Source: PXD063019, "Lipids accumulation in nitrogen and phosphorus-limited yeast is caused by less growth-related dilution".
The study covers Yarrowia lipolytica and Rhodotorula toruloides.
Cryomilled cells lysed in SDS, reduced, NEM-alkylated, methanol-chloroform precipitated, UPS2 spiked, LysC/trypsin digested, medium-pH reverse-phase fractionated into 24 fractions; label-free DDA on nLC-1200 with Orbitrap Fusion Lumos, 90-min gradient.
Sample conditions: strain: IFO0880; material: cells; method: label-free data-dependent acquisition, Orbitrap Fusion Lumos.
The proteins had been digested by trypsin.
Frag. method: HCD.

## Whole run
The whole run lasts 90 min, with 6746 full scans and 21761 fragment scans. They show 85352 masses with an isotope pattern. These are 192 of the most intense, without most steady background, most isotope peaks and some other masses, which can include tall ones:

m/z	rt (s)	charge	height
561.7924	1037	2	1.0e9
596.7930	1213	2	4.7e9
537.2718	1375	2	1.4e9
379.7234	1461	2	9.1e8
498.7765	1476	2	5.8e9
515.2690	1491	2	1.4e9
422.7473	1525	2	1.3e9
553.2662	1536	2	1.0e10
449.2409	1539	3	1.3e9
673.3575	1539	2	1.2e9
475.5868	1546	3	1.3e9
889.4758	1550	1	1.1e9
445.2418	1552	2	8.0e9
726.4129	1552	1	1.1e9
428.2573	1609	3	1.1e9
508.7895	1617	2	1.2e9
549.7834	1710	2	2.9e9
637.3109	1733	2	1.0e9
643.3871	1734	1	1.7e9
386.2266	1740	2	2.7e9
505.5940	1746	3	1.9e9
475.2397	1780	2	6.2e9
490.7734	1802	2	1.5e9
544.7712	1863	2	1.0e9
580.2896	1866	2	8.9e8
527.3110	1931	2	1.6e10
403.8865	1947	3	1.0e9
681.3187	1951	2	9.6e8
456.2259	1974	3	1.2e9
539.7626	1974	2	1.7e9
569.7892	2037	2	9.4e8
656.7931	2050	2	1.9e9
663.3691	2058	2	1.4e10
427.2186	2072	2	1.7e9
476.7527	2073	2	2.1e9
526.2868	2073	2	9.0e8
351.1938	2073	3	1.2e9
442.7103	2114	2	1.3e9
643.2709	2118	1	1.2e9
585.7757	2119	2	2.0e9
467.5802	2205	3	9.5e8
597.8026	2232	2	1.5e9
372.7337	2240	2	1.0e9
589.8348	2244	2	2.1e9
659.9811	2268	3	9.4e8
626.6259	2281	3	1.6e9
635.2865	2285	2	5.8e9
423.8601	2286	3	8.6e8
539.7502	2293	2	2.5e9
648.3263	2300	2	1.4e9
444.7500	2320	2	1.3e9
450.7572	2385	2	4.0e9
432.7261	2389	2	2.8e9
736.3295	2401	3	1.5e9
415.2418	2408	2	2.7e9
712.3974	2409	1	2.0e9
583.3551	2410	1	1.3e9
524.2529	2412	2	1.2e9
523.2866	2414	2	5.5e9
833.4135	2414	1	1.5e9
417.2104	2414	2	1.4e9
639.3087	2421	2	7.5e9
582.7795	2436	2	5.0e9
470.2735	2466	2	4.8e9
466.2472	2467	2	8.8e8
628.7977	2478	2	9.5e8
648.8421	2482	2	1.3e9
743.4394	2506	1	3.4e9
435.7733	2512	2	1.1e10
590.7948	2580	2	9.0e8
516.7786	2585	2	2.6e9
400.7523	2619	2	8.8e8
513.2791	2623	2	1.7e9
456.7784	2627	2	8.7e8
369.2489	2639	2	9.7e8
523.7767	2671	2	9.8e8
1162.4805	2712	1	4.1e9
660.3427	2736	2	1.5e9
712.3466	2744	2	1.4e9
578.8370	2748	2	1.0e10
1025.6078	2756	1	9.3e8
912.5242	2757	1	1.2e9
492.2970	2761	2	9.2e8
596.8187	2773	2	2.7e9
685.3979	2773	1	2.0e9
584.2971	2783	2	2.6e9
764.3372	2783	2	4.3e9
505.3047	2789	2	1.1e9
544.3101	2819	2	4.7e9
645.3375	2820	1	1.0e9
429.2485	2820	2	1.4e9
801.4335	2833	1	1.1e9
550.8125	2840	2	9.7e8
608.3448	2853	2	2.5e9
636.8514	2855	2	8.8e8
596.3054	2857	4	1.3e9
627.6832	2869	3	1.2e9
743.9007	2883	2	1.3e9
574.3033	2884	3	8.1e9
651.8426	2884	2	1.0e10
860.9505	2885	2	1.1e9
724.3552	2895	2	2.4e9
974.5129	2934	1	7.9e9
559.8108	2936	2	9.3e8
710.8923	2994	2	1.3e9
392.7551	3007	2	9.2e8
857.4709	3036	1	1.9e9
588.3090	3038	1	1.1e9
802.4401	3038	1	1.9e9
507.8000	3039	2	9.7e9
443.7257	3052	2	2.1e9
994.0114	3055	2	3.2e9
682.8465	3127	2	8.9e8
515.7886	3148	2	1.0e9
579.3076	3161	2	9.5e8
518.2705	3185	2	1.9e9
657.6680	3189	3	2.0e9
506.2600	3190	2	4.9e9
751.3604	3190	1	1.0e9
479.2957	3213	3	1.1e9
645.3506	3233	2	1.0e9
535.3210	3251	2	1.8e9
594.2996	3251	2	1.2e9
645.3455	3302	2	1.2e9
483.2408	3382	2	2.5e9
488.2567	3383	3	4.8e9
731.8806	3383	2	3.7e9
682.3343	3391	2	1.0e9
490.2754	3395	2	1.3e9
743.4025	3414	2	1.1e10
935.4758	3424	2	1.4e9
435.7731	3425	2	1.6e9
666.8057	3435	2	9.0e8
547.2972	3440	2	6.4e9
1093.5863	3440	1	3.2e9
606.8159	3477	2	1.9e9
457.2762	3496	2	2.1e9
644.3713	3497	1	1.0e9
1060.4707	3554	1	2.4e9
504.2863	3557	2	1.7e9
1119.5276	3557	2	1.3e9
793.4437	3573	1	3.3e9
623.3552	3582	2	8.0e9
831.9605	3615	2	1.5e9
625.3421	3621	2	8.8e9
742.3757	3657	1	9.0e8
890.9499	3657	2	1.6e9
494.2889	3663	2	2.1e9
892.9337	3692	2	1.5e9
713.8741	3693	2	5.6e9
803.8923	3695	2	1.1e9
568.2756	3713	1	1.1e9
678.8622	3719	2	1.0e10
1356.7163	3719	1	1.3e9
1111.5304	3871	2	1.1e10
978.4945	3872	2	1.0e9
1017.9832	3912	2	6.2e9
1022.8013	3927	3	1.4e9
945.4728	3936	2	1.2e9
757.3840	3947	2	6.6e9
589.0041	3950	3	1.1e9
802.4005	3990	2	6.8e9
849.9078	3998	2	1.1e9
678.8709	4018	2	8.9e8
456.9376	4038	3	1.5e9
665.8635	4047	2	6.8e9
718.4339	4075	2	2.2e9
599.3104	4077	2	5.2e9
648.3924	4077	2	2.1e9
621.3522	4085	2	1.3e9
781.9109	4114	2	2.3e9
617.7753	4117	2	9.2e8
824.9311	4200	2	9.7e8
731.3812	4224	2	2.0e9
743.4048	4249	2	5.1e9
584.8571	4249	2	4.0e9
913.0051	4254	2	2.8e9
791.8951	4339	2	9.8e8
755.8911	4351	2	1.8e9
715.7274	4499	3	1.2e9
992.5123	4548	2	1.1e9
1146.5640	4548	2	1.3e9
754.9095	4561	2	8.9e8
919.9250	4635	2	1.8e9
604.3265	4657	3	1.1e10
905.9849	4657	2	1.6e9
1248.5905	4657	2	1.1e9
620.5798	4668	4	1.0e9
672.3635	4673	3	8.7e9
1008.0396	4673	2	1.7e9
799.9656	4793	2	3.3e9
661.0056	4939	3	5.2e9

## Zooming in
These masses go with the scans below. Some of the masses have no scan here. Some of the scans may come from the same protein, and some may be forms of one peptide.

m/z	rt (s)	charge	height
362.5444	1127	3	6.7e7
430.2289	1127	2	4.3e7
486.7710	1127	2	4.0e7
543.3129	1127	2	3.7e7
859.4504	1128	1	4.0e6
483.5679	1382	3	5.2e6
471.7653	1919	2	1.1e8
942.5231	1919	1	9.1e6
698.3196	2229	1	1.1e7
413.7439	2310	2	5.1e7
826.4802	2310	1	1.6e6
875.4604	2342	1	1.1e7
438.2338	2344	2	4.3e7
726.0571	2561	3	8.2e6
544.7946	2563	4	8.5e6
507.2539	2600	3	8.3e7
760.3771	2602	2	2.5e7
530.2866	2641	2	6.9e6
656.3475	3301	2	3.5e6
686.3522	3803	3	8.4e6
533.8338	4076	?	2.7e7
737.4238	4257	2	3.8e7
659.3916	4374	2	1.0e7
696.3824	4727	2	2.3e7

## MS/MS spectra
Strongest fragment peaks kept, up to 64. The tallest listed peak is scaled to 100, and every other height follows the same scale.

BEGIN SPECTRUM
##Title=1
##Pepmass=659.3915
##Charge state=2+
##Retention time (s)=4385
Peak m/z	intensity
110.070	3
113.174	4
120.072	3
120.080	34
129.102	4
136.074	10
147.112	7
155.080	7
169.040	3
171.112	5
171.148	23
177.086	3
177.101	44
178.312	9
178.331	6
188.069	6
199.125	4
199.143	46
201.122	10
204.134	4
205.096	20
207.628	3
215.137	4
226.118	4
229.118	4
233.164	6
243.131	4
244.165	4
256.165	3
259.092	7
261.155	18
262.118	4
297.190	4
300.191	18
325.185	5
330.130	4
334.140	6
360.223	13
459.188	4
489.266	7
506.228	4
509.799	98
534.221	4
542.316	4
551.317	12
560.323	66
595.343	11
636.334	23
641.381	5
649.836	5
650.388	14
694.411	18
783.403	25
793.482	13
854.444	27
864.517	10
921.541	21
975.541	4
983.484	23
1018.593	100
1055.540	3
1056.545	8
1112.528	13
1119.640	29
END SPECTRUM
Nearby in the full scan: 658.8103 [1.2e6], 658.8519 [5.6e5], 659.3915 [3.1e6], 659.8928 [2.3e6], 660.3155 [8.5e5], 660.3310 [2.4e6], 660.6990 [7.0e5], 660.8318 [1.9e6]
Candidate sequences:
- VVTPGAVVSFTLK (near certain)
Source protein: BY PROTMAP: gi|472582588|gb|EMS20266.1| translocation protein SEC63 [Rhodosporidium toruloides NP11] gi|647399092|emb|CDR43531.1| RHTO0S08e02718g1_1 [Rhodosporidium toruloides] (FGENESH: predicted gene_5.366, A0A0K3CEI6)
Peak labels: 147.112 -> y(1), 595.343 -> y(5), 694.411 -> y(6), 793.482 -> y(7), 864.517 -> y(8), 921.541 -> y(9), 1018.593 -> y(10), 509.799 -> y(10)++, 1119.640 -> y(11), 560.323 -> y(11)++, 199.143 -> b(2), 300.191 -> b(3), 129.102 -> y(1)-H2O, 551.317 -> y(11)-H2O++, 171.148 -> a(2), 650.388 -> precursor-H2O++, 155.080 -> PG internal, 171.112 -> AV internal, 201.122 -> VT internal, 215.137 -> TL internal, 226.118 -> PGA internal, 325.185 -> PGAV internal, 120.080 -> Imm-F

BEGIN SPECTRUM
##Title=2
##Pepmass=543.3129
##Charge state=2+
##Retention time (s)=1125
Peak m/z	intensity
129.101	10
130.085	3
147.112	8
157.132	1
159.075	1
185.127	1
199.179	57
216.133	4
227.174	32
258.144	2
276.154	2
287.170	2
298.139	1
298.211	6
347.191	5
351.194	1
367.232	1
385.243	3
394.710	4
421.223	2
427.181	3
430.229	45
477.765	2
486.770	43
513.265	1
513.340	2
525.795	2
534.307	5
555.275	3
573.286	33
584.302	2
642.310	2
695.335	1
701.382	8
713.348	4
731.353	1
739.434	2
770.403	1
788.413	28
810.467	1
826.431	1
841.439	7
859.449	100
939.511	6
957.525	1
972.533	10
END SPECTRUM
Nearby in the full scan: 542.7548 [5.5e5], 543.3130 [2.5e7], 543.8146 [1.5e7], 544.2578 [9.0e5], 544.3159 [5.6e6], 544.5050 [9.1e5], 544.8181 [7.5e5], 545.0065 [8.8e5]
Candidate sequences:
- LLASKPEAEK (near certain)
Source protein: BY PROTMAP: gi|472582588|gb|EMS20266.1| translocation protein SEC63 [Rhodosporidium toruloides NP11] gi|647399092|emb|CDR43531.1| RHTO0S08e02718g1_1 [Rhodosporidium toruloides] (FGENESH: predicted gene_5.366, A0A0K3CEI6)
Peak labels: 147.112 -> y(1), 276.154 -> y(2), 347.191 -> y(3), 573.286 -> y(5), 701.382 -> y(6), 351.194 -> y(6)++, 788.413 -> y(7), 394.710 -> y(7)++, 859.449 -> y(8), 430.229 -> y(8)++, 972.533 -> y(9), 486.770 -> y(9)++, 227.174 -> b(2), 298.211 -> b(3), 385.243 -> b(4), 513.340 -> b(5), 739.434 -> b(7), 810.467 -> b(8), 939.511 -> b(9), 129.101 -> y(1)-H2O, 130.085 -> y(1)-NH3, 258.144 -> y(2)-H2O, 555.275 -> y(5)-H2O, 770.403 -> y(7)-H2O, 841.439 -> y(8)-H2O, 421.223 -> y(8)-H2O++, 477.765 -> y(9)-H2O++, 367.232 -> b(4)-H2O, 199.179 -> a(2), 534.307 -> precursor-H2O++, 157.132 -> LA-CO internal, 159.075 -> AS internal, 185.127 -> LA internal, 216.133 -> SK internal, 287.170 -> ASK internal, 298.139 -> PEA internal, 427.181 -> PEAE internal

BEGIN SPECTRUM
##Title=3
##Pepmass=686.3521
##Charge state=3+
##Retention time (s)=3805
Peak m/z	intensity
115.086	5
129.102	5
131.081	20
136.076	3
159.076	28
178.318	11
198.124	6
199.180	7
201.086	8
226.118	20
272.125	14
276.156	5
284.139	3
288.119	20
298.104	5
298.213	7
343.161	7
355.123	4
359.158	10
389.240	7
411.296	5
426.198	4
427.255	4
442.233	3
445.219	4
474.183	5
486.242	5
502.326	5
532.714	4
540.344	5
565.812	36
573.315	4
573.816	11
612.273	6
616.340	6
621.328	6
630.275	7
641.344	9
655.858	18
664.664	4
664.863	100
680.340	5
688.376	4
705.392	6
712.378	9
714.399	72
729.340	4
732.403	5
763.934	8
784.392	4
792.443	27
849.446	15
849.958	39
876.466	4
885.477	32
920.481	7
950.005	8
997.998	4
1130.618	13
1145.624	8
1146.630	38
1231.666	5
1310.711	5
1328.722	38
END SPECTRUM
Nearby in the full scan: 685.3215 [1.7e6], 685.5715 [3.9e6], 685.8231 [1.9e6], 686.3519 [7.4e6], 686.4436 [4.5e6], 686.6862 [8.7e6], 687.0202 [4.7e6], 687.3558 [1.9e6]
Candidate sequences:
- SAEADGVVPTPLAHAPH[Oxidation]FPK (toss-up)
- SAEADGVVPTPLAHAPHFP[Oxidation]K (long shot)
- SAEADGVVPTPLAHAP[Oxidation]HFPK (long shot)
The peaks do not settle the modification site.
Source protein: BY PROTMAP: gi|472582588|gb|EMS20266.1| translocation protein SEC63 [Rhodosporidium toruloides NP11] gi|647399092|emb|CDR43531.1| RHTO0S08e02718g1_1 [Rhodosporidium toruloides] (FGENESH: predicted gene_5.366, A0A0K3CEI6), if the peptide is right
Peak labels for the leading candidate: 641.344 -> y(5), 712.378 -> y(6), 849.446 -> y(7), 920.481 -> y(8), 1130.618 -> y(10), 565.812 -> y(10)++, 1231.666 -> y(11), 616.340 -> y(11)++, 1328.722 -> y(12), 664.863 -> y(12)++, 714.399 -> y(13)++, 763.934 -> y(14)++, 792.443 -> y(15)++, 849.958 -> y(16)++, 885.477 -> y(17)++, 950.005 -> y(18)++, 159.076 -> b(2), 288.119 -> b(3), 359.158 -> b(4), 474.183 -> b(5), 630.275 -> b(7), 729.340 -> b(8), 129.102 -> y(1)-H2O, 1310.711 -> y(12)-H2O, 655.858 -> y(12)-H2O++, 705.392 -> y(13)-H2O++, 876.466 -> y(17)-H2O++, 612.273 -> b(7)-H2O, 131.081 -> a(2), 272.125 -> AEA internal, 343.161 -> ADGV internal

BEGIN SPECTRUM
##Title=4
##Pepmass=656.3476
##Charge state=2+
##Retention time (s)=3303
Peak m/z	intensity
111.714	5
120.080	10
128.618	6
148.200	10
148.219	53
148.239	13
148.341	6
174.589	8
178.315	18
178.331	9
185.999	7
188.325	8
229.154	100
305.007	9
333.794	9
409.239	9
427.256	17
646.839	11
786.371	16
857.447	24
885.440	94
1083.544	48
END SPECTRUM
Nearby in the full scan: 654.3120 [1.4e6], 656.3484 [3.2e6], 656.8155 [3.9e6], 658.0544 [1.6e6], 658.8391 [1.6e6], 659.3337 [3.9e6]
Candidate sequences:
- RSAEADGVVPTPL (very likely)
Source protein: BY PROTMAP: gi|472582588|gb|EMS20266.1| translocation protein SEC63 [Rhodosporidium toruloides NP11] gi|647399092|emb|CDR43531.1| RHTO0S08e02718g1_1 [Rhodosporidium toruloides] (FGENESH: predicted gene_5.366, A0A0K3CEI6)
Peak labels: 229.154 -> y(2), 427.256 -> y(4), 786.371 -> b(8), 885.440 -> b(9), 1083.544 -> b(11), 409.239 -> y(4)-H2O, 857.447 -> a(9)

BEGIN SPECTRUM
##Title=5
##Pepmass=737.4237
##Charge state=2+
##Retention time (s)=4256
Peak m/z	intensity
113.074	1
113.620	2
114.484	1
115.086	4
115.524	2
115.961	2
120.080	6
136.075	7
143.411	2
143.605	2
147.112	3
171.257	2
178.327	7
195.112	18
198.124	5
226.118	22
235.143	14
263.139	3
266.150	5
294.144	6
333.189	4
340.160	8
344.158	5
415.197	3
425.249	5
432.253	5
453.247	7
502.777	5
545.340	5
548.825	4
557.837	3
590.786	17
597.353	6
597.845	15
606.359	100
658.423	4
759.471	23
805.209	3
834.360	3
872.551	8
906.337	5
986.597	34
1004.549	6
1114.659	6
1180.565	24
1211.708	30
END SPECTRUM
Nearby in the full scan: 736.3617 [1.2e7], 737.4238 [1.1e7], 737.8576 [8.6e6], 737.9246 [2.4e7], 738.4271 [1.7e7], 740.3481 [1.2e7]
Candidate sequences:
- YVPQNITLIVTGR (near certain)
Source protein: BY PROTMAP: gi|472587165|gb|EMS24664.1| zinc metalloprotease [Rhodosporidium toruloides NP11] gi|647394648|emb|CDR35881.1| RHTO0S01e09296g1_1 [Rhodosporidium toruloides] (FGENESH: predicted gene_2.470, A0A0K3CA83)
Peak labels: 333.189 -> y(3), 432.253 -> y(4), 545.340 -> y(5), 658.423 -> y(6), 759.471 -> y(7), 872.551 -> y(8), 986.597 -> y(9), 1114.659 -> y(10), 557.837 -> y(10)++, 1211.708 -> y(11), 606.359 -> y(11)++, 263.139 -> b(2), 548.825 -> y(10)-H2O++, 597.353 -> y(11)-H2O++, 597.845 -> y(11)-NH3++, 235.143 -> a(2), 198.124 -> PQ-CO internal, 226.118 -> PQ internal, 340.160 -> PQN internal, 453.247 -> PQNI internal, 136.075 -> Imm-Y

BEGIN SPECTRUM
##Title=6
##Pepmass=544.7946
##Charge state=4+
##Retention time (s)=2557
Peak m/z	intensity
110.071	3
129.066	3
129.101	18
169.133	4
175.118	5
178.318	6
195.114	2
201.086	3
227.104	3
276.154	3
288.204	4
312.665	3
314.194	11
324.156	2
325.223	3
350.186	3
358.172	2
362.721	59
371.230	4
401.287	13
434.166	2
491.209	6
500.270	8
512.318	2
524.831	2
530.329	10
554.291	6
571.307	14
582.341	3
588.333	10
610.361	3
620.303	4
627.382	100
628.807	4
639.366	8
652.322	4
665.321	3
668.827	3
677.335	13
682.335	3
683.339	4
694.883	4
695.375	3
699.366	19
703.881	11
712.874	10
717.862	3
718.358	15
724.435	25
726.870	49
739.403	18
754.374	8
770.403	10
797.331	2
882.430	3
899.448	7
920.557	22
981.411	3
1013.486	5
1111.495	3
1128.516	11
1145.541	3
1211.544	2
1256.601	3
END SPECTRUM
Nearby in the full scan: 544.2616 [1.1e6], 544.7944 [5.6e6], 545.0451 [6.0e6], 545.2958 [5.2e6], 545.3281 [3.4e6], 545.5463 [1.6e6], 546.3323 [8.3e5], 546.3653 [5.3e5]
Candidate sequences:
- KIEEAQAENDKPVPPEIIR (near certain)
Source protein: BY PROTMAP: gi|472587165|gb|EMS24664.1| zinc metalloprotease [Rhodosporidium toruloides NP11] gi|647394648|emb|CDR35881.1| RHTO0S01e09296g1_1 [Rhodosporidium toruloides] (FGENESH: predicted gene_2.470, A0A0K3CA83)
Peak labels: 175.118 -> y(1), 288.204 -> y(2), 401.287 -> y(3), 530.329 -> y(4), 627.382 -> y(5), 314.194 -> y(5)++, 724.435 -> y(6), 362.721 -> y(6)++, 920.557 -> y(8), 524.831 -> y(9)++, 582.341 -> y(10)++, 639.366 -> y(11)++, 703.881 -> y(12)++, 739.403 -> y(13)++, 371.230 -> b(3), 500.270 -> b(4), 571.307 -> b(5), 699.366 -> b(6), 350.186 -> b(6)++, 770.403 -> b(7), 899.448 -> b(8), 1013.486 -> b(9), 1128.516 -> b(10), 1256.601 -> b(11), 628.807 -> b(11)++, 677.335 -> b(12)++, 726.870 -> b(13)++, 512.318 -> y(4)-H2O, 610.361 -> y(5)-NH3, 694.883 -> y(12)-H2O++, 695.375 -> y(12)-NH3++, 682.335 -> b(6)-NH3, 1111.495 -> b(10)-NH3, 620.303 -> b(11)-NH3++, 668.827 -> b(12)-NH3++, 717.862 -> b(13)-H2O++, 718.358 -> b(13)-NH3++, 195.114 -> PP internal, 201.086 -> EA internal, 227.104 -> PE internal, 324.156 -> PPE internal, 325.223 -> KPV internal, 358.172 -> NDK internal

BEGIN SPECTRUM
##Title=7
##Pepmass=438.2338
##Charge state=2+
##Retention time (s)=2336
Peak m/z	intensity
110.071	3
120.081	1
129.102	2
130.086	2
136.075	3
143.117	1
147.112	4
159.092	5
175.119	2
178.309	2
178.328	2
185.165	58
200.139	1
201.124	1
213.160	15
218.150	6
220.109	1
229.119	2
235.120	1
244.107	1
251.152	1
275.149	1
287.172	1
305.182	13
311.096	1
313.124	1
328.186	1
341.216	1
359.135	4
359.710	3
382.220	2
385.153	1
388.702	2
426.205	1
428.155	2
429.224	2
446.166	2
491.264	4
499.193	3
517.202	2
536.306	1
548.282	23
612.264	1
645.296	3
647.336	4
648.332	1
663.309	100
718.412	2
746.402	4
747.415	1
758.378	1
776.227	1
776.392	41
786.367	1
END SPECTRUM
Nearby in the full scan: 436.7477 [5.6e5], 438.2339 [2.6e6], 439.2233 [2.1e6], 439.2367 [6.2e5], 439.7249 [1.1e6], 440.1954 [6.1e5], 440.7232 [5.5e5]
Candidate sequences:
- VLDGWSAK (near certain)
Source protein: BY PROTMAP: gi|472587165|gb|EMS24664.1| zinc metalloprotease [Rhodosporidium toruloides NP11] gi|647394648|emb|CDR35881.1| RHTO0S01e09296g1_1 [Rhodosporidium toruloides] (FGENESH: predicted gene_2.470, A0A0K3CA83)
Peak labels: 147.112 -> y(1), 218.150 -> y(2), 305.182 -> y(3), 491.264 -> y(4), 548.282 -> y(5), 663.309 -> y(6), 776.392 -> y(7), 388.702 -> y(7)++, 213.160 -> b(2), 328.186 -> b(3), 129.102 -> y(1)-H2O, 130.086 -> y(1)-NH3, 200.139 -> y(2)-H2O, 201.124 -> y(2)-NH3, 287.172 -> y(3)-H2O, 645.296 -> y(6)-H2O, 758.378 -> y(7)-H2O, 185.165 -> a(2), 229.119 -> LD internal, 244.107 -> GW internal, 359.135 -> DGW internal, 446.166 -> DGWS internal, 159.092 -> Imm-W

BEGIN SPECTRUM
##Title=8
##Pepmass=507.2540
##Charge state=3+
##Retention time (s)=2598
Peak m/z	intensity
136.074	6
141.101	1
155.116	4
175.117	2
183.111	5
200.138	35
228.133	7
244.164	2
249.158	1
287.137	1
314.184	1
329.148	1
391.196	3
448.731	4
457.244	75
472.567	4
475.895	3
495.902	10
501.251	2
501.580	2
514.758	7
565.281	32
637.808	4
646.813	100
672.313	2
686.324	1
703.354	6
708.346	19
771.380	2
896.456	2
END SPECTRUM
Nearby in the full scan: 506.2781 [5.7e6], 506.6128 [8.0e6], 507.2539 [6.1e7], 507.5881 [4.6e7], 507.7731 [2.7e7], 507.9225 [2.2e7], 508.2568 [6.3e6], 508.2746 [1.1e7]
Candidate sequences:
- NLYTDPLEENRR (near certain)
Source protein: Early meiotic induction protein 1 (FGENESH: predicted gene_6.154, A0A0K3CJN1)
Peak labels: 175.117 -> y(1), 457.244 -> y(7)++, 514.758 -> y(8)++, 565.281 -> y(9)++, 646.813 -> y(10)++, 228.133 -> b(2), 391.196 -> b(3), 896.456 -> y(7)-NH3, 448.731 -> y(7)-NH3++, 637.808 -> y(10)-H2O++, 200.138 -> a(2), 501.251 -> precursor-H2O+++, 501.580 -> precursor-NH3+++, 136.074 -> Imm-Y

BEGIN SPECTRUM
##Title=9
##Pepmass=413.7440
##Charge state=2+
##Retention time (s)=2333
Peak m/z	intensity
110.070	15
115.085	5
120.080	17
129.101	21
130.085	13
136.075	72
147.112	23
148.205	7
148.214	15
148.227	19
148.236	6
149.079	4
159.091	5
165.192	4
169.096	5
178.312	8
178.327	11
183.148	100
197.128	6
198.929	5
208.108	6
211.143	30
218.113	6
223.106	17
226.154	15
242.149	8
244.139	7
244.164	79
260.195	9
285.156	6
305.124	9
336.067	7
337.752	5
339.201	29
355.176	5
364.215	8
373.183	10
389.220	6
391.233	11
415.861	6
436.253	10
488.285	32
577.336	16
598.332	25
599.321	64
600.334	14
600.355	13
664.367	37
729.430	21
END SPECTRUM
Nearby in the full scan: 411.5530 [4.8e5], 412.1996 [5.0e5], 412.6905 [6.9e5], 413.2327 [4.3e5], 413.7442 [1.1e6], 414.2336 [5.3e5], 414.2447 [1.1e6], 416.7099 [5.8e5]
Candidate sequences:
- PIQPFPK (near certain)
Source protein: BY PROTMAP: gi|472587165|gb|EMS24664.1| zinc metalloprotease [Rhodosporidium toruloides NP11] gi|647394648|emb|CDR35881.1| RHTO0S01e09296g1_1 [Rhodosporidium toruloides] (FGENESH: predicted gene_2.470, A0A0K3CA83)
Peak labels: 147.112 -> y(1), 244.164 -> y(2), 391.233 -> y(3), 488.285 -> y(4), 729.430 -> y(6), 211.143 -> b(2), 339.201 -> b(3), 436.253 -> b(4), 129.101 -> y(1)-H2O, 130.085 -> y(1)-NH3, 226.154 -> y(2)-H2O, 599.321 -> y(5)-NH3, 183.148 -> a(2), 242.149 -> IQ internal, 373.183 -> QPF internal, 120.080 -> Imm-F

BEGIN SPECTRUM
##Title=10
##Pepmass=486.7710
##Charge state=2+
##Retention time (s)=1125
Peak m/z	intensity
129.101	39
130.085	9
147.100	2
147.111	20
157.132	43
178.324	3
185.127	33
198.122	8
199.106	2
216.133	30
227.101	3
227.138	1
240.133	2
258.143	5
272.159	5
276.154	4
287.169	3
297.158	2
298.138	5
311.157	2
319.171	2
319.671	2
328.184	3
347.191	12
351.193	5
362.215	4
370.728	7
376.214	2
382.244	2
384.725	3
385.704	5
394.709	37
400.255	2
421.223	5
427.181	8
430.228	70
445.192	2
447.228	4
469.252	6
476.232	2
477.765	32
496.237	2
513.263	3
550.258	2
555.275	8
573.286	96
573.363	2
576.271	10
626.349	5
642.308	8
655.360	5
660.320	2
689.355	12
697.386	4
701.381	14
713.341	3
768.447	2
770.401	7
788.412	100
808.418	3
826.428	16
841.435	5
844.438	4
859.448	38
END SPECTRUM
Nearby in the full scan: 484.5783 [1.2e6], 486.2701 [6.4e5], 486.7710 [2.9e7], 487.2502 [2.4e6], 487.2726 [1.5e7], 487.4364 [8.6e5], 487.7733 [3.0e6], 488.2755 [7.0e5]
Compared with scan 2, this peptide measures about 113.08 Da lighter. The two peak together, so the shorter may have broken off the longer in the ion source. The peaks in common include that scan's y(3), y(5), y(6), y(6)++, y(7), y(7)++, y(8) and y(8)++. Moved by the same mass: scan 2's b(3) to 185.127 (b(2) here), b(4) to 272.159 (b(3) here), b(5) to 400.255 (b(4) here), b(7) to 626.349 (b(6) here), b(8) to 697.386 (b(7) here).
Candidate sequences:
- LASKPEAEK (near certain)
Source protein: BY PROTMAP: gi|472582588|gb|EMS20266.1| translocation protein SEC63 [Rhodosporidium toruloides NP11] gi|647399092|emb|CDR43531.1| RHTO0S08e02718g1_1 [Rhodosporidium toruloides] (FGENESH: predicted gene_5.366, A0A0K3CEI6)
Peak labels: 147.111 -> y(1), 276.154 -> y(2), 347.191 -> y(3), 476.232 -> y(4), 573.286 -> y(5), 701.381 -> y(6), 351.193 -> y(6)++, 788.412 -> y(7), 394.709 -> y(7)++, 859.448 -> y(8), 430.228 -> y(8)++, 185.127 -> b(2), 272.159 -> b(3), 400.255 -> b(4), 626.349 -> b(6), 697.386 -> b(7), 826.428 -> b(8), 129.101 -> y(1)-H2O, 130.085 -> y(1)-NH3, 258.143 -> y(2)-H2O, 555.275 -> y(5)-H2O, 770.401 -> y(7)-H2O, 385.704 -> y(7)-H2O++, 841.435 -> y(8)-H2O, 421.223 -> y(8)-H2O++, 382.244 -> b(4)-H2O, 808.418 -> b(8)-H2O, 157.132 -> a(2), 477.765 -> precursor-H2O++, 198.122 -> SK-H2O internal, 199.106 -> PE-CO internal, 216.133 -> SK internal, 227.101 -> PE internal, 287.169 -> ASK internal, 298.138 -> PEA internal, 427.181 -> PEAE internal

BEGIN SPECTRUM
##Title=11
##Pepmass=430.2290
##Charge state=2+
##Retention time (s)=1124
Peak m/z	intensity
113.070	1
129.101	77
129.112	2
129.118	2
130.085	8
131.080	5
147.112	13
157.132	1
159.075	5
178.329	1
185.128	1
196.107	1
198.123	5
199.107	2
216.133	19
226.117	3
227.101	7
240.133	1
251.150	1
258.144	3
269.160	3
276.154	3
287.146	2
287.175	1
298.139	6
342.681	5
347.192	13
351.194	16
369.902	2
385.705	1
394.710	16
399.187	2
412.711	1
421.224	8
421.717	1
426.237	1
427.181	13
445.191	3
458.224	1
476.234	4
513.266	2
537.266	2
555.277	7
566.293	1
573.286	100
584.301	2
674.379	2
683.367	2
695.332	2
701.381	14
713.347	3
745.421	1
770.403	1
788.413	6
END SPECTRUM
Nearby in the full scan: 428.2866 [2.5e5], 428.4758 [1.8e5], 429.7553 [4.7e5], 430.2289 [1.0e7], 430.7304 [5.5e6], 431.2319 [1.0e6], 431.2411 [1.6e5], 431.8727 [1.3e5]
Relative to scan 10, the neutral mass is about 113.08 Da lighter. The two peak together, so the shorter may have broken off the longer in the ion source. Shared peaks include that scan's y(2), y(3), y(4), y(5), y(6), y(6)++, y(7) and y(7)++. Shifted by that mass: scan 10's b(3) to 159.075 (b(2) here), b(4) to 287.175 (b(3) here), b(6) to 513.266 (b(5) here), b(7) to 584.301 (b(6) here), b(8) to 713.347 (b(7) here).
Candidate sequences:
- ASKPEAEK (near certain)
Source protein: BY PROTMAP: gi|472582588|gb|EMS20266.1| translocation protein SEC63 [Rhodosporidium toruloides NP11] gi|647399092|emb|CDR43531.1| RHTO0S08e02718g1_1 [Rhodosporidium toruloides] (FGENESH: predicted gene_5.366, A0A0K3CEI6)
Peak labels: 147.112 -> y(1), 276.154 -> y(2), 347.192 -> y(3), 476.234 -> y(4), 573.286 -> y(5), 287.146 -> y(5)++, 701.381 -> y(6), 351.194 -> y(6)++, 788.413 -> y(7), 394.710 -> y(7)++, 159.075 -> b(2), 287.175 -> b(3), 513.266 -> b(5), 584.301 -> b(6), 713.347 -> b(7), 129.101 -> y(1)-H2O, 130.085 -> y(1)-NH3, 258.144 -> y(2)-H2O, 458.224 -> y(4)-H2O, 555.277 -> y(5)-H2O, 683.367 -> y(6)-H2O, 342.681 -> y(6)-NH3++, 770.403 -> y(7)-H2O, 385.705 -> y(7)-H2O++, 269.160 -> b(3)-H2O, 566.293 -> b(6)-H2O, 695.332 -> b(7)-H2O, 131.080 -> a(2), 421.224 -> precursor-H2O++, 421.717 -> precursor-NH3++, 198.123 -> SK-H2O internal, 199.107 -> PE-CO internal, 216.133 -> SK internal, 227.101 -> PE internal, 298.139 -> PEA internal, 426.237 -> KPEA internal, 427.181 -> PEAE internal

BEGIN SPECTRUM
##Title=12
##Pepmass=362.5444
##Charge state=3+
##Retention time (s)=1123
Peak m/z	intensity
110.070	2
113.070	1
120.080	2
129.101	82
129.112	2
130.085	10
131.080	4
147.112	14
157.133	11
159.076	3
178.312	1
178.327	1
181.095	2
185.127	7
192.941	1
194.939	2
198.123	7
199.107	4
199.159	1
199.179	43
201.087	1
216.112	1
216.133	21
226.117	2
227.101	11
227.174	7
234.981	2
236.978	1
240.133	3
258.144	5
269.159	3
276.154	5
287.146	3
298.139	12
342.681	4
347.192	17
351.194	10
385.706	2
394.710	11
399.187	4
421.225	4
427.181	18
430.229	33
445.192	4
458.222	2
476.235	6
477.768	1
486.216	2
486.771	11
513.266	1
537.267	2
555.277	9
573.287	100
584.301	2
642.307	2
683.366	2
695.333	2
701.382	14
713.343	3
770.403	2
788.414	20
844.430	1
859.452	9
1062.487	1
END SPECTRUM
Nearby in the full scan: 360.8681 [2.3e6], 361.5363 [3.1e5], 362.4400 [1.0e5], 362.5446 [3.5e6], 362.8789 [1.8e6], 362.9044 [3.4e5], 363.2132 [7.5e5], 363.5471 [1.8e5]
The same neutral mass as scan 2, in a different charge state and at about the same time. The peaks in common include that scan's y(5), y(6), y(6)++, y(7), y(7)++, y(8), y(8)++ and y(9)++.
Candidate sequences:
- LLASKPEAEK (near certain)
Source protein: BY PROTMAP: gi|472582588|gb|EMS20266.1| translocation protein SEC63 [Rhodosporidium toruloides NP11] gi|647399092|emb|CDR43531.1| RHTO0S08e02718g1_1 [Rhodosporidium toruloides] (FGENESH: predicted gene_5.366, A0A0K3CEI6)
Peak labels: 147.112 -> y(1), 276.154 -> y(2), 347.192 -> y(3), 476.235 -> y(4), 573.287 -> y(5), 287.146 -> y(5)++, 701.382 -> y(6), 351.194 -> y(6)++, 788.414 -> y(7), 394.710 -> y(7)++, 859.452 -> y(8), 430.229 -> y(8)++, 486.771 -> y(9)++, 227.174 -> b(2), 129.101 -> y(1)-H2O, 130.085 -> y(1)-NH3, 258.144 -> y(2)-H2O, 458.222 -> y(4)-H2O, 555.277 -> y(5)-H2O, 683.366 -> y(6)-H2O, 342.681 -> y(6)-NH3++, 770.403 -> y(7)-H2O, 385.706 -> y(7)-H2O++, 421.225 -> y(8)-H2O++, 477.768 -> y(9)-H2O++, 199.179 -> a(2), 131.080 -> AS-CO internal, 157.133 -> LA-CO internal, 159.076 -> AS internal, 185.127 -> LA internal, 198.123 -> SK-H2O internal, 199.107 -> PE-CO internal, 201.087 -> EA internal, 216.133 -> SK internal, 227.101 -> PE internal, 298.139 -> PEA internal, 427.181 -> PEAE internal

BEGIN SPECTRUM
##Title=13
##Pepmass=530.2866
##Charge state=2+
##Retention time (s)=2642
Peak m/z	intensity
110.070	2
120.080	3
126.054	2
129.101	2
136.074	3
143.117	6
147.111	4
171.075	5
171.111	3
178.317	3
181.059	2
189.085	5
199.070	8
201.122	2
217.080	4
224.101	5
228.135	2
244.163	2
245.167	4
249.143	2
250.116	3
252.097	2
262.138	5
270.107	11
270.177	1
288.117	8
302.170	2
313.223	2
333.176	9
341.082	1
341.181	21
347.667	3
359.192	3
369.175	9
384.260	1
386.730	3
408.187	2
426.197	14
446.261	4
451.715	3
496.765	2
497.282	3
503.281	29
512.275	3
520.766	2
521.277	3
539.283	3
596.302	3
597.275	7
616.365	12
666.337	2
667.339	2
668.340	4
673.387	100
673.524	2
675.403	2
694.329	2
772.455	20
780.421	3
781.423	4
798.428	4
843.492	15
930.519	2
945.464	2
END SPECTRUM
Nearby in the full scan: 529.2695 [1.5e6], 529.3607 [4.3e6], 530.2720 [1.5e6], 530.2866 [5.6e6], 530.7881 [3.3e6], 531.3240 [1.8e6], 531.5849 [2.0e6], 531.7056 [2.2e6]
Candidate sequences:
- ESAVGLGLADK (near certain)
Source protein: BY PROTMAP: gi|342320639|gb|EGU12578.1| Hob3p [Rhodotorula glutinis ATCC 204091] (FGENESH: predicted gene_1.128, A0A0K3C6I6)
Peak labels: 147.111 -> y(1), 262.138 -> y(2), 333.176 -> y(3), 446.261 -> y(4), 503.281 -> y(5), 616.365 -> y(6), 673.387 -> y(7), 772.455 -> y(8), 386.730 -> y(8)++, 843.492 -> y(9), 930.519 -> y(10), 217.080 -> b(2), 288.117 -> b(3), 798.428 -> b(9), 129.101 -> y(1)-H2O, 199.070 -> b(2)-H2O, 270.107 -> b(3)-H2O, 369.175 -> b(4)-H2O, 426.197 -> b(5)-H2O, 539.283 -> b(6)-H2O, 596.302 -> b(7)-H2O, 780.421 -> b(9)-H2O, 189.085 -> a(2), 521.277 -> precursor-H2O++, 143.117 -> AV-CO internal, 171.111 -> AV internal, 228.135 -> AVG internal

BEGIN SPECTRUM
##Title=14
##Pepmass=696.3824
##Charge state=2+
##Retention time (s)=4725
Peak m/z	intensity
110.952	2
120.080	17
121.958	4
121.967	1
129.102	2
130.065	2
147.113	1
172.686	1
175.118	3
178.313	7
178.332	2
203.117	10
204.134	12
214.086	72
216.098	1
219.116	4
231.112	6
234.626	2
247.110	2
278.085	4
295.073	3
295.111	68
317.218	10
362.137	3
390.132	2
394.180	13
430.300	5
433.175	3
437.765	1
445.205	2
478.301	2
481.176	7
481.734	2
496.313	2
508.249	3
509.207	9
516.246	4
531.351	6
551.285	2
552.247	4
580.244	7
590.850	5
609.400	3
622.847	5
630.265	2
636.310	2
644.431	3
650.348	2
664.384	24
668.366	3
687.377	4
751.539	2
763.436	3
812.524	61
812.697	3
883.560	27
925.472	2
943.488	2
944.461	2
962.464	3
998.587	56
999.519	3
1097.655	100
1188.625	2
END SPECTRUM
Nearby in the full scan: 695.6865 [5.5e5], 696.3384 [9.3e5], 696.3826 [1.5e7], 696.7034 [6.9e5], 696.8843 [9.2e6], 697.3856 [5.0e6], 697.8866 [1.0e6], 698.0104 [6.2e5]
Candidate sequences:
- FM[Oxidation]VDAPALTIIGK (near certain)
Source protein: BY PROTMAP: gi|472587165|gb|EMS24664.1| zinc metalloprotease [Rhodosporidium toruloides NP11] gi|647394648|emb|CDR35881.1| RHTO0S01e09296g1_1 [Rhodosporidium toruloides] (FGENESH: predicted gene_2.470, A0A0K3CA83)
Peak labels: 147.113 -> y(1), 204.134 -> y(2), 317.218 -> y(3), 430.300 -> y(4), 531.351 -> y(5), 644.431 -> y(6), 812.524 -> y(8), 883.560 -> y(9), 998.587 -> y(10), 1097.655 -> y(11), 622.847 -> y(12)++, 295.111 -> b(2), 394.180 -> b(3), 509.207 -> b(4), 580.244 -> b(5), 962.464 -> b(9), 1188.625 -> b(11), 129.102 -> y(1)-H2O, 590.850 -> y(12)-CH4SO++, 231.112 -> b(2)-CH4SO, 445.205 -> b(4)-CH4SO, 516.246 -> b(5)-CH4SO, 944.461 -> b(9)-H2O, 552.247 -> a(5), 664.384 -> precursor-CH4SO++, 687.377 -> precursor-H2O++, 219.116 -> M[Oxidation]V-CO internal, 247.110 -> M[Oxidation]V internal, 362.137 -> M[Oxidation]VD internal, 433.175 -> M[Oxidation]VDA internal, 496.313 -> PALTI internal, 609.400 -> PALTII internal, 120.080 -> Imm-F

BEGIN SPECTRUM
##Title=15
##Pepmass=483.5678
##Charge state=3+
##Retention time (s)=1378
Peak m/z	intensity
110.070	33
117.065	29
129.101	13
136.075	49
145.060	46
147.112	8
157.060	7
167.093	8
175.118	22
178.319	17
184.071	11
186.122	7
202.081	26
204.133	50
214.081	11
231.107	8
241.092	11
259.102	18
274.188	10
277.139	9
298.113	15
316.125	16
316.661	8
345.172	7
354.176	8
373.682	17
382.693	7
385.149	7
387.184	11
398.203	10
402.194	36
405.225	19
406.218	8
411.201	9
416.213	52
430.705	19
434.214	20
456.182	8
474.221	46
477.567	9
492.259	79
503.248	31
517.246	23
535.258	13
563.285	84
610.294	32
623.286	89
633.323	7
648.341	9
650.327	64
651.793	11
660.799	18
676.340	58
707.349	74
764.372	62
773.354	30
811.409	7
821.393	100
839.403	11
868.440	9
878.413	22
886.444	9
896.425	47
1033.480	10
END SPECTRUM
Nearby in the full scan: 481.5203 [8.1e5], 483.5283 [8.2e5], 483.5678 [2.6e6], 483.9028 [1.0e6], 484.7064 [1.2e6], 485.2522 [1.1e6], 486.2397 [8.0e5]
Candidate sequences:
- RNYELYGHPDGK (near certain)
Source protein: BY PROTMAP: gi|472582588|gb|EMS20266.1| translocation protein SEC63 [Rhodosporidium toruloides NP11] gi|647399092|emb|CDR43531.1| RHTO0S08e02718g1_1 [Rhodosporidium toruloides] (FGENESH: predicted gene_5.366, A0A0K3CEI6)
Peak labels: 147.112 -> y(1), 204.133 -> y(2), 416.213 -> y(4), 277.139 -> y(5)++, 610.294 -> y(6), 773.354 -> y(7), 387.184 -> y(7)++, 886.444 -> y(8), 434.214 -> b(3), 676.340 -> b(5), 839.403 -> b(6), 896.425 -> b(7), 1033.480 -> b(8), 517.246 -> b(8)++, 623.286 -> b(10)++, 651.793 -> b(11)++, 129.101 -> y(1)-H2O, 186.122 -> y(2)-H2O, 398.203 -> y(4)-H2O, 535.258 -> y(5)-H2O, 868.440 -> y(8)-H2O, 821.393 -> b(6)-H2O, 411.201 -> b(6)-H2O++, 878.413 -> b(7)-H2O, 406.218 -> a(3), 648.341 -> a(5), 811.409 -> a(6), 477.567 -> precursor-H2O+++, 110.070 -> Imm-H, 136.075 -> Imm-Y

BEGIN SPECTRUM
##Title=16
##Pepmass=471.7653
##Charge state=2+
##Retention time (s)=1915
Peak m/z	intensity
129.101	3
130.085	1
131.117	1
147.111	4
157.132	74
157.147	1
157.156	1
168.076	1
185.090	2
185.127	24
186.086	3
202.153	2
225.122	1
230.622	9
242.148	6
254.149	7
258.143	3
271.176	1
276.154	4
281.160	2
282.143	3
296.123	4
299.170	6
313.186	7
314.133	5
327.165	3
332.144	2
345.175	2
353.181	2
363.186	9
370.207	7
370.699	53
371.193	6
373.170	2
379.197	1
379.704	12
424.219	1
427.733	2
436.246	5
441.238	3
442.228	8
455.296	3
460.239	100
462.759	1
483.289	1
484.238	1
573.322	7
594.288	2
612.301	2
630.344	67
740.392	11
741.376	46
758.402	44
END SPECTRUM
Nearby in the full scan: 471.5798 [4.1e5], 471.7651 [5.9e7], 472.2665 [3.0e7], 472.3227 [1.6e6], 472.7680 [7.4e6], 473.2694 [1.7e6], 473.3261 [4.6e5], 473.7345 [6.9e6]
Candidate sequences:
- ALQGIPSEK (near certain)
Source protein: BY PROTMAP: gi|472587165|gb|EMS24664.1| zinc metalloprotease [Rhodosporidium toruloides NP11] gi|647394648|emb|CDR35881.1| RHTO0S01e09296g1_1 [Rhodosporidium toruloides] (FGENESH: predicted gene_2.470, A0A0K3CA83)
Peak labels: 147.111 -> y(1), 276.154 -> y(2), 363.186 -> y(3), 460.239 -> y(4), 230.622 -> y(4)++, 573.322 -> y(5), 630.344 -> y(6), 758.402 -> y(7), 379.704 -> y(7)++, 436.246 -> y(8)++, 185.127 -> b(2), 313.186 -> b(3), 370.207 -> b(4), 483.289 -> b(5), 129.101 -> y(1)-H2O, 130.085 -> y(1)-NH3, 258.143 -> y(2)-H2O, 345.175 -> y(3)-H2O, 442.228 -> y(4)-H2O, 740.392 -> y(7)-H2O, 741.376 -> y(7)-NH3, 370.699 -> y(7)-H2O++, 371.193 -> y(7)-NH3++, 427.733 -> y(8)-NH3++, 353.181 -> b(4)-NH3, 157.132 -> a(2), 455.296 -> a(5), 462.759 -> precursor-H2O++, 185.090 -> PS internal, 186.086 -> QG internal, 242.148 -> LQ internal, 296.123 -> PSE-H2O internal, 299.170 -> LQG internal, 314.133 -> PSE internal

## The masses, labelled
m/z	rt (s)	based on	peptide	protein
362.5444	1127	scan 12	LLASKPEAEK	BY PROTMAP: gi|472582588|gb|EMS20266.1| translocation protein SEC63 [Rhodosporidium toruloides NP11] gi|647399092|emb|CDR43531.1| RHTO0S08e02718g1_1 [Rhodosporidium toruloides] (A0A0K3CEI6)
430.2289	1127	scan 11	ASKPEAEK	BY PROTMAP: gi|472582588|gb|EMS20266.1| translocation protein SEC63 [Rhodosporidium toruloides NP11] gi|647399092|emb|CDR43531.1| RHTO0S08e02718g1_1 [Rhodosporidium toruloides] (A0A0K3CEI6)
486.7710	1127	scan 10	LASKPEAEK	BY PROTMAP: gi|472582588|gb|EMS20266.1| translocation protein SEC63 [Rhodosporidium toruloides NP11] gi|647399092|emb|CDR43531.1| RHTO0S08e02718g1_1 [Rhodosporidium toruloides] (A0A0K3CEI6)
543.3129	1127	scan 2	LLASKPEAEK	BY PROTMAP: gi|472582588|gb|EMS20266.1| translocation protein SEC63 [Rhodosporidium toruloides NP11] gi|647399092|emb|CDR43531.1| RHTO0S08e02718g1_1 [Rhodosporidium toruloides] (A0A0K3CEI6)
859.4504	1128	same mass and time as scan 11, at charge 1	ASKPEAEK	BY PROTMAP: gi|472582588|gb|EMS20266.1| translocation protein SEC63 [Rhodosporidium toruloides NP11] gi|647399092|emb|CDR43531.1| RHTO0S08e02718g1_1 [Rhodosporidium toruloides] (A0A0K3CEI6)
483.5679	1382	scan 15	RNYELYGHPDGK	BY PROTMAP: gi|472582588|gb|EMS20266.1| translocation protein SEC63 [Rhodosporidium toruloides NP11] gi|647399092|emb|CDR43531.1| RHTO0S08e02718g1_1 [Rhodosporidium toruloides] (A0A0K3CEI6)
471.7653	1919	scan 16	ALQGIPSEK	BY PROTMAP: gi|472587165|gb|EMS24664.1| zinc metalloprotease [Rhodosporidium toruloides NP11] gi|647394648|emb|CDR35881.1| RHTO0S01e09296g1_1 [Rhodosporidium toruloides] (A0A0K3CA83)
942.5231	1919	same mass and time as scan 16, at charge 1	ALQGIPSEK	BY PROTMAP: gi|472587165|gb|EMS24664.1| zinc metalloprotease [Rhodosporidium toruloides NP11] gi|647394648|emb|CDR35881.1| RHTO0S01e09296g1_1 [Rhodosporidium toruloides] (A0A0K3CA83)
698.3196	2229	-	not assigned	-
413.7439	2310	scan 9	PIQPFPK	BY PROTMAP: gi|472587165|gb|EMS24664.1| zinc metalloprotease [Rhodosporidium toruloides NP11] gi|647394648|emb|CDR35881.1| RHTO0S01e09296g1_1 [Rhodosporidium toruloides] (A0A0K3CA83)
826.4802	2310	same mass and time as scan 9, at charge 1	PIQPFPK	BY PROTMAP: gi|472587165|gb|EMS24664.1| zinc metalloprotease [Rhodosporidium toruloides NP11] gi|647394648|emb|CDR35881.1| RHTO0S01e09296g1_1 [Rhodosporidium toruloides] (A0A0K3CA83)
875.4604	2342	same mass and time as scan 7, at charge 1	VLDGWSAK	BY PROTMAP: gi|472587165|gb|EMS24664.1| zinc metalloprotease [Rhodosporidium toruloides NP11] gi|647394648|emb|CDR35881.1| RHTO0S01e09296g1_1 [Rhodosporidium toruloides] (A0A0K3CA83)
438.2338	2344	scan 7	VLDGWSAK	BY PROTMAP: gi|472587165|gb|EMS24664.1| zinc metalloprotease [Rhodosporidium toruloides NP11] gi|647394648|emb|CDR35881.1| RHTO0S01e09296g1_1 [Rhodosporidium toruloides] (A0A0K3CA83)
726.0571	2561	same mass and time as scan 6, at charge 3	KIEEAQAENDKPVPPEIIR	BY PROTMAP: gi|472587165|gb|EMS24664.1| zinc metalloprotease [Rhodosporidium toruloides NP11] gi|647394648|emb|CDR35881.1| RHTO0S01e09296g1_1 [Rhodosporidium toruloides] (A0A0K3CA83)
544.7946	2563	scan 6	KIEEAQAENDKPVPPEIIR	BY PROTMAP: gi|472587165|gb|EMS24664.1| zinc metalloprotease [Rhodosporidium toruloides NP11] gi|647394648|emb|CDR35881.1| RHTO0S01e09296g1_1 [Rhodosporidium toruloides] (A0A0K3CA83)
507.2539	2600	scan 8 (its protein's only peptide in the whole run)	NLYTDPLEENRR	Early meiotic induction protein 1 (A0A0K3CJN1) (rests on one peptide)
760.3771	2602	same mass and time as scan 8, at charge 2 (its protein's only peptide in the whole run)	NLYTDPLEENRR	Early meiotic induction protein 1 (A0A0K3CJN1) (rests on one peptide)
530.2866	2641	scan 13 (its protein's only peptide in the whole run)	ESAVGLGLADK	BY PROTMAP: gi|342320639|gb|EGU12578.1| Hob3p [Rhodotorula glutinis ATCC 204091] (A0A0K3C6I6) (rests on one peptide)
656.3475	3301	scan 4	RSAEADGVVPTPL	BY PROTMAP: gi|472582588|gb|EMS20266.1| translocation protein SEC63 [Rhodosporidium toruloides NP11] gi|647399092|emb|CDR43531.1| RHTO0S08e02718g1_1 [Rhodosporidium toruloides] (A0A0K3CEI6)
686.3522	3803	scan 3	SAEADGVVPTPLAHAPH[Oxidation]FPK (uncertain)	BY PROTMAP: gi|472582588|gb|EMS20266.1| translocation protein SEC63 [Rhodosporidium toruloides NP11] gi|647399092|emb|CDR43531.1| RHTO0S08e02718g1_1 [Rhodosporidium toruloides] (A0A0K3CEI6), if the peptide is right
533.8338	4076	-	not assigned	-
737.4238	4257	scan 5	YVPQNITLIVTGR	BY PROTMAP: gi|472587165|gb|EMS24664.1| zinc metalloprotease [Rhodosporidium toruloides NP11] gi|647394648|emb|CDR35881.1| RHTO0S01e09296g1_1 [Rhodosporidium toruloides] (A0A0K3CA83)
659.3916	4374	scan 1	VVTPGAVVSFTLK	BY PROTMAP: gi|472582588|gb|EMS20266.1| translocation protein SEC63 [Rhodosporidium toruloides NP11] gi|647399092|emb|CDR43531.1| RHTO0S08e02718g1_1 [Rhodosporidium toruloides] (A0A0K3CEI6)
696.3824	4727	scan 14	FM[Oxidation]VDAPALTIIGK	BY PROTMAP: gi|472587165|gb|EMS24664.1| zinc metalloprotease [Rhodosporidium toruloides NP11] gi|647394648|emb|CDR35881.1| RHTO0S01e09296g1_1 [Rhodosporidium toruloides] (A0A0K3CA83)

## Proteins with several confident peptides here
- Scans 1, 2, 4, 10, 11, 12 and 15: 6 peptides of BY PROTMAP: gi|472582588|gb|EMS20266.1| translocation protein SEC63 [Rhodosporidium toruloides NP11] gi|647399092|emb|CDR43531.1| RHTO0S08e02718g1_1 [Rhodosporidium toruloides] (FGENESH: predicted gene_5.366, A0A0K3CEI6). These scans cover residues 164-175, 416-425, 452-464 and 503-515 of its 667 residues. Scan 3 may belong here too.
- Scans 5, 6, 7, 9, 14 and 16: 6 peptides of BY PROTMAP: gi|472587165|gb|EMS24664.1| zinc metalloprotease [Rhodosporidium toruloides NP11] gi|647394648|emb|CDR35881.1| RHTO0S01e09296g1_1 [Rhodosporidium toruloides] (FGENESH: predicted gene_2.470, A0A0K3CA83). These scans cover residues 229-241, 458-465, 474-486, 521-539, 708-716 and 805-811 of its 1066 residues.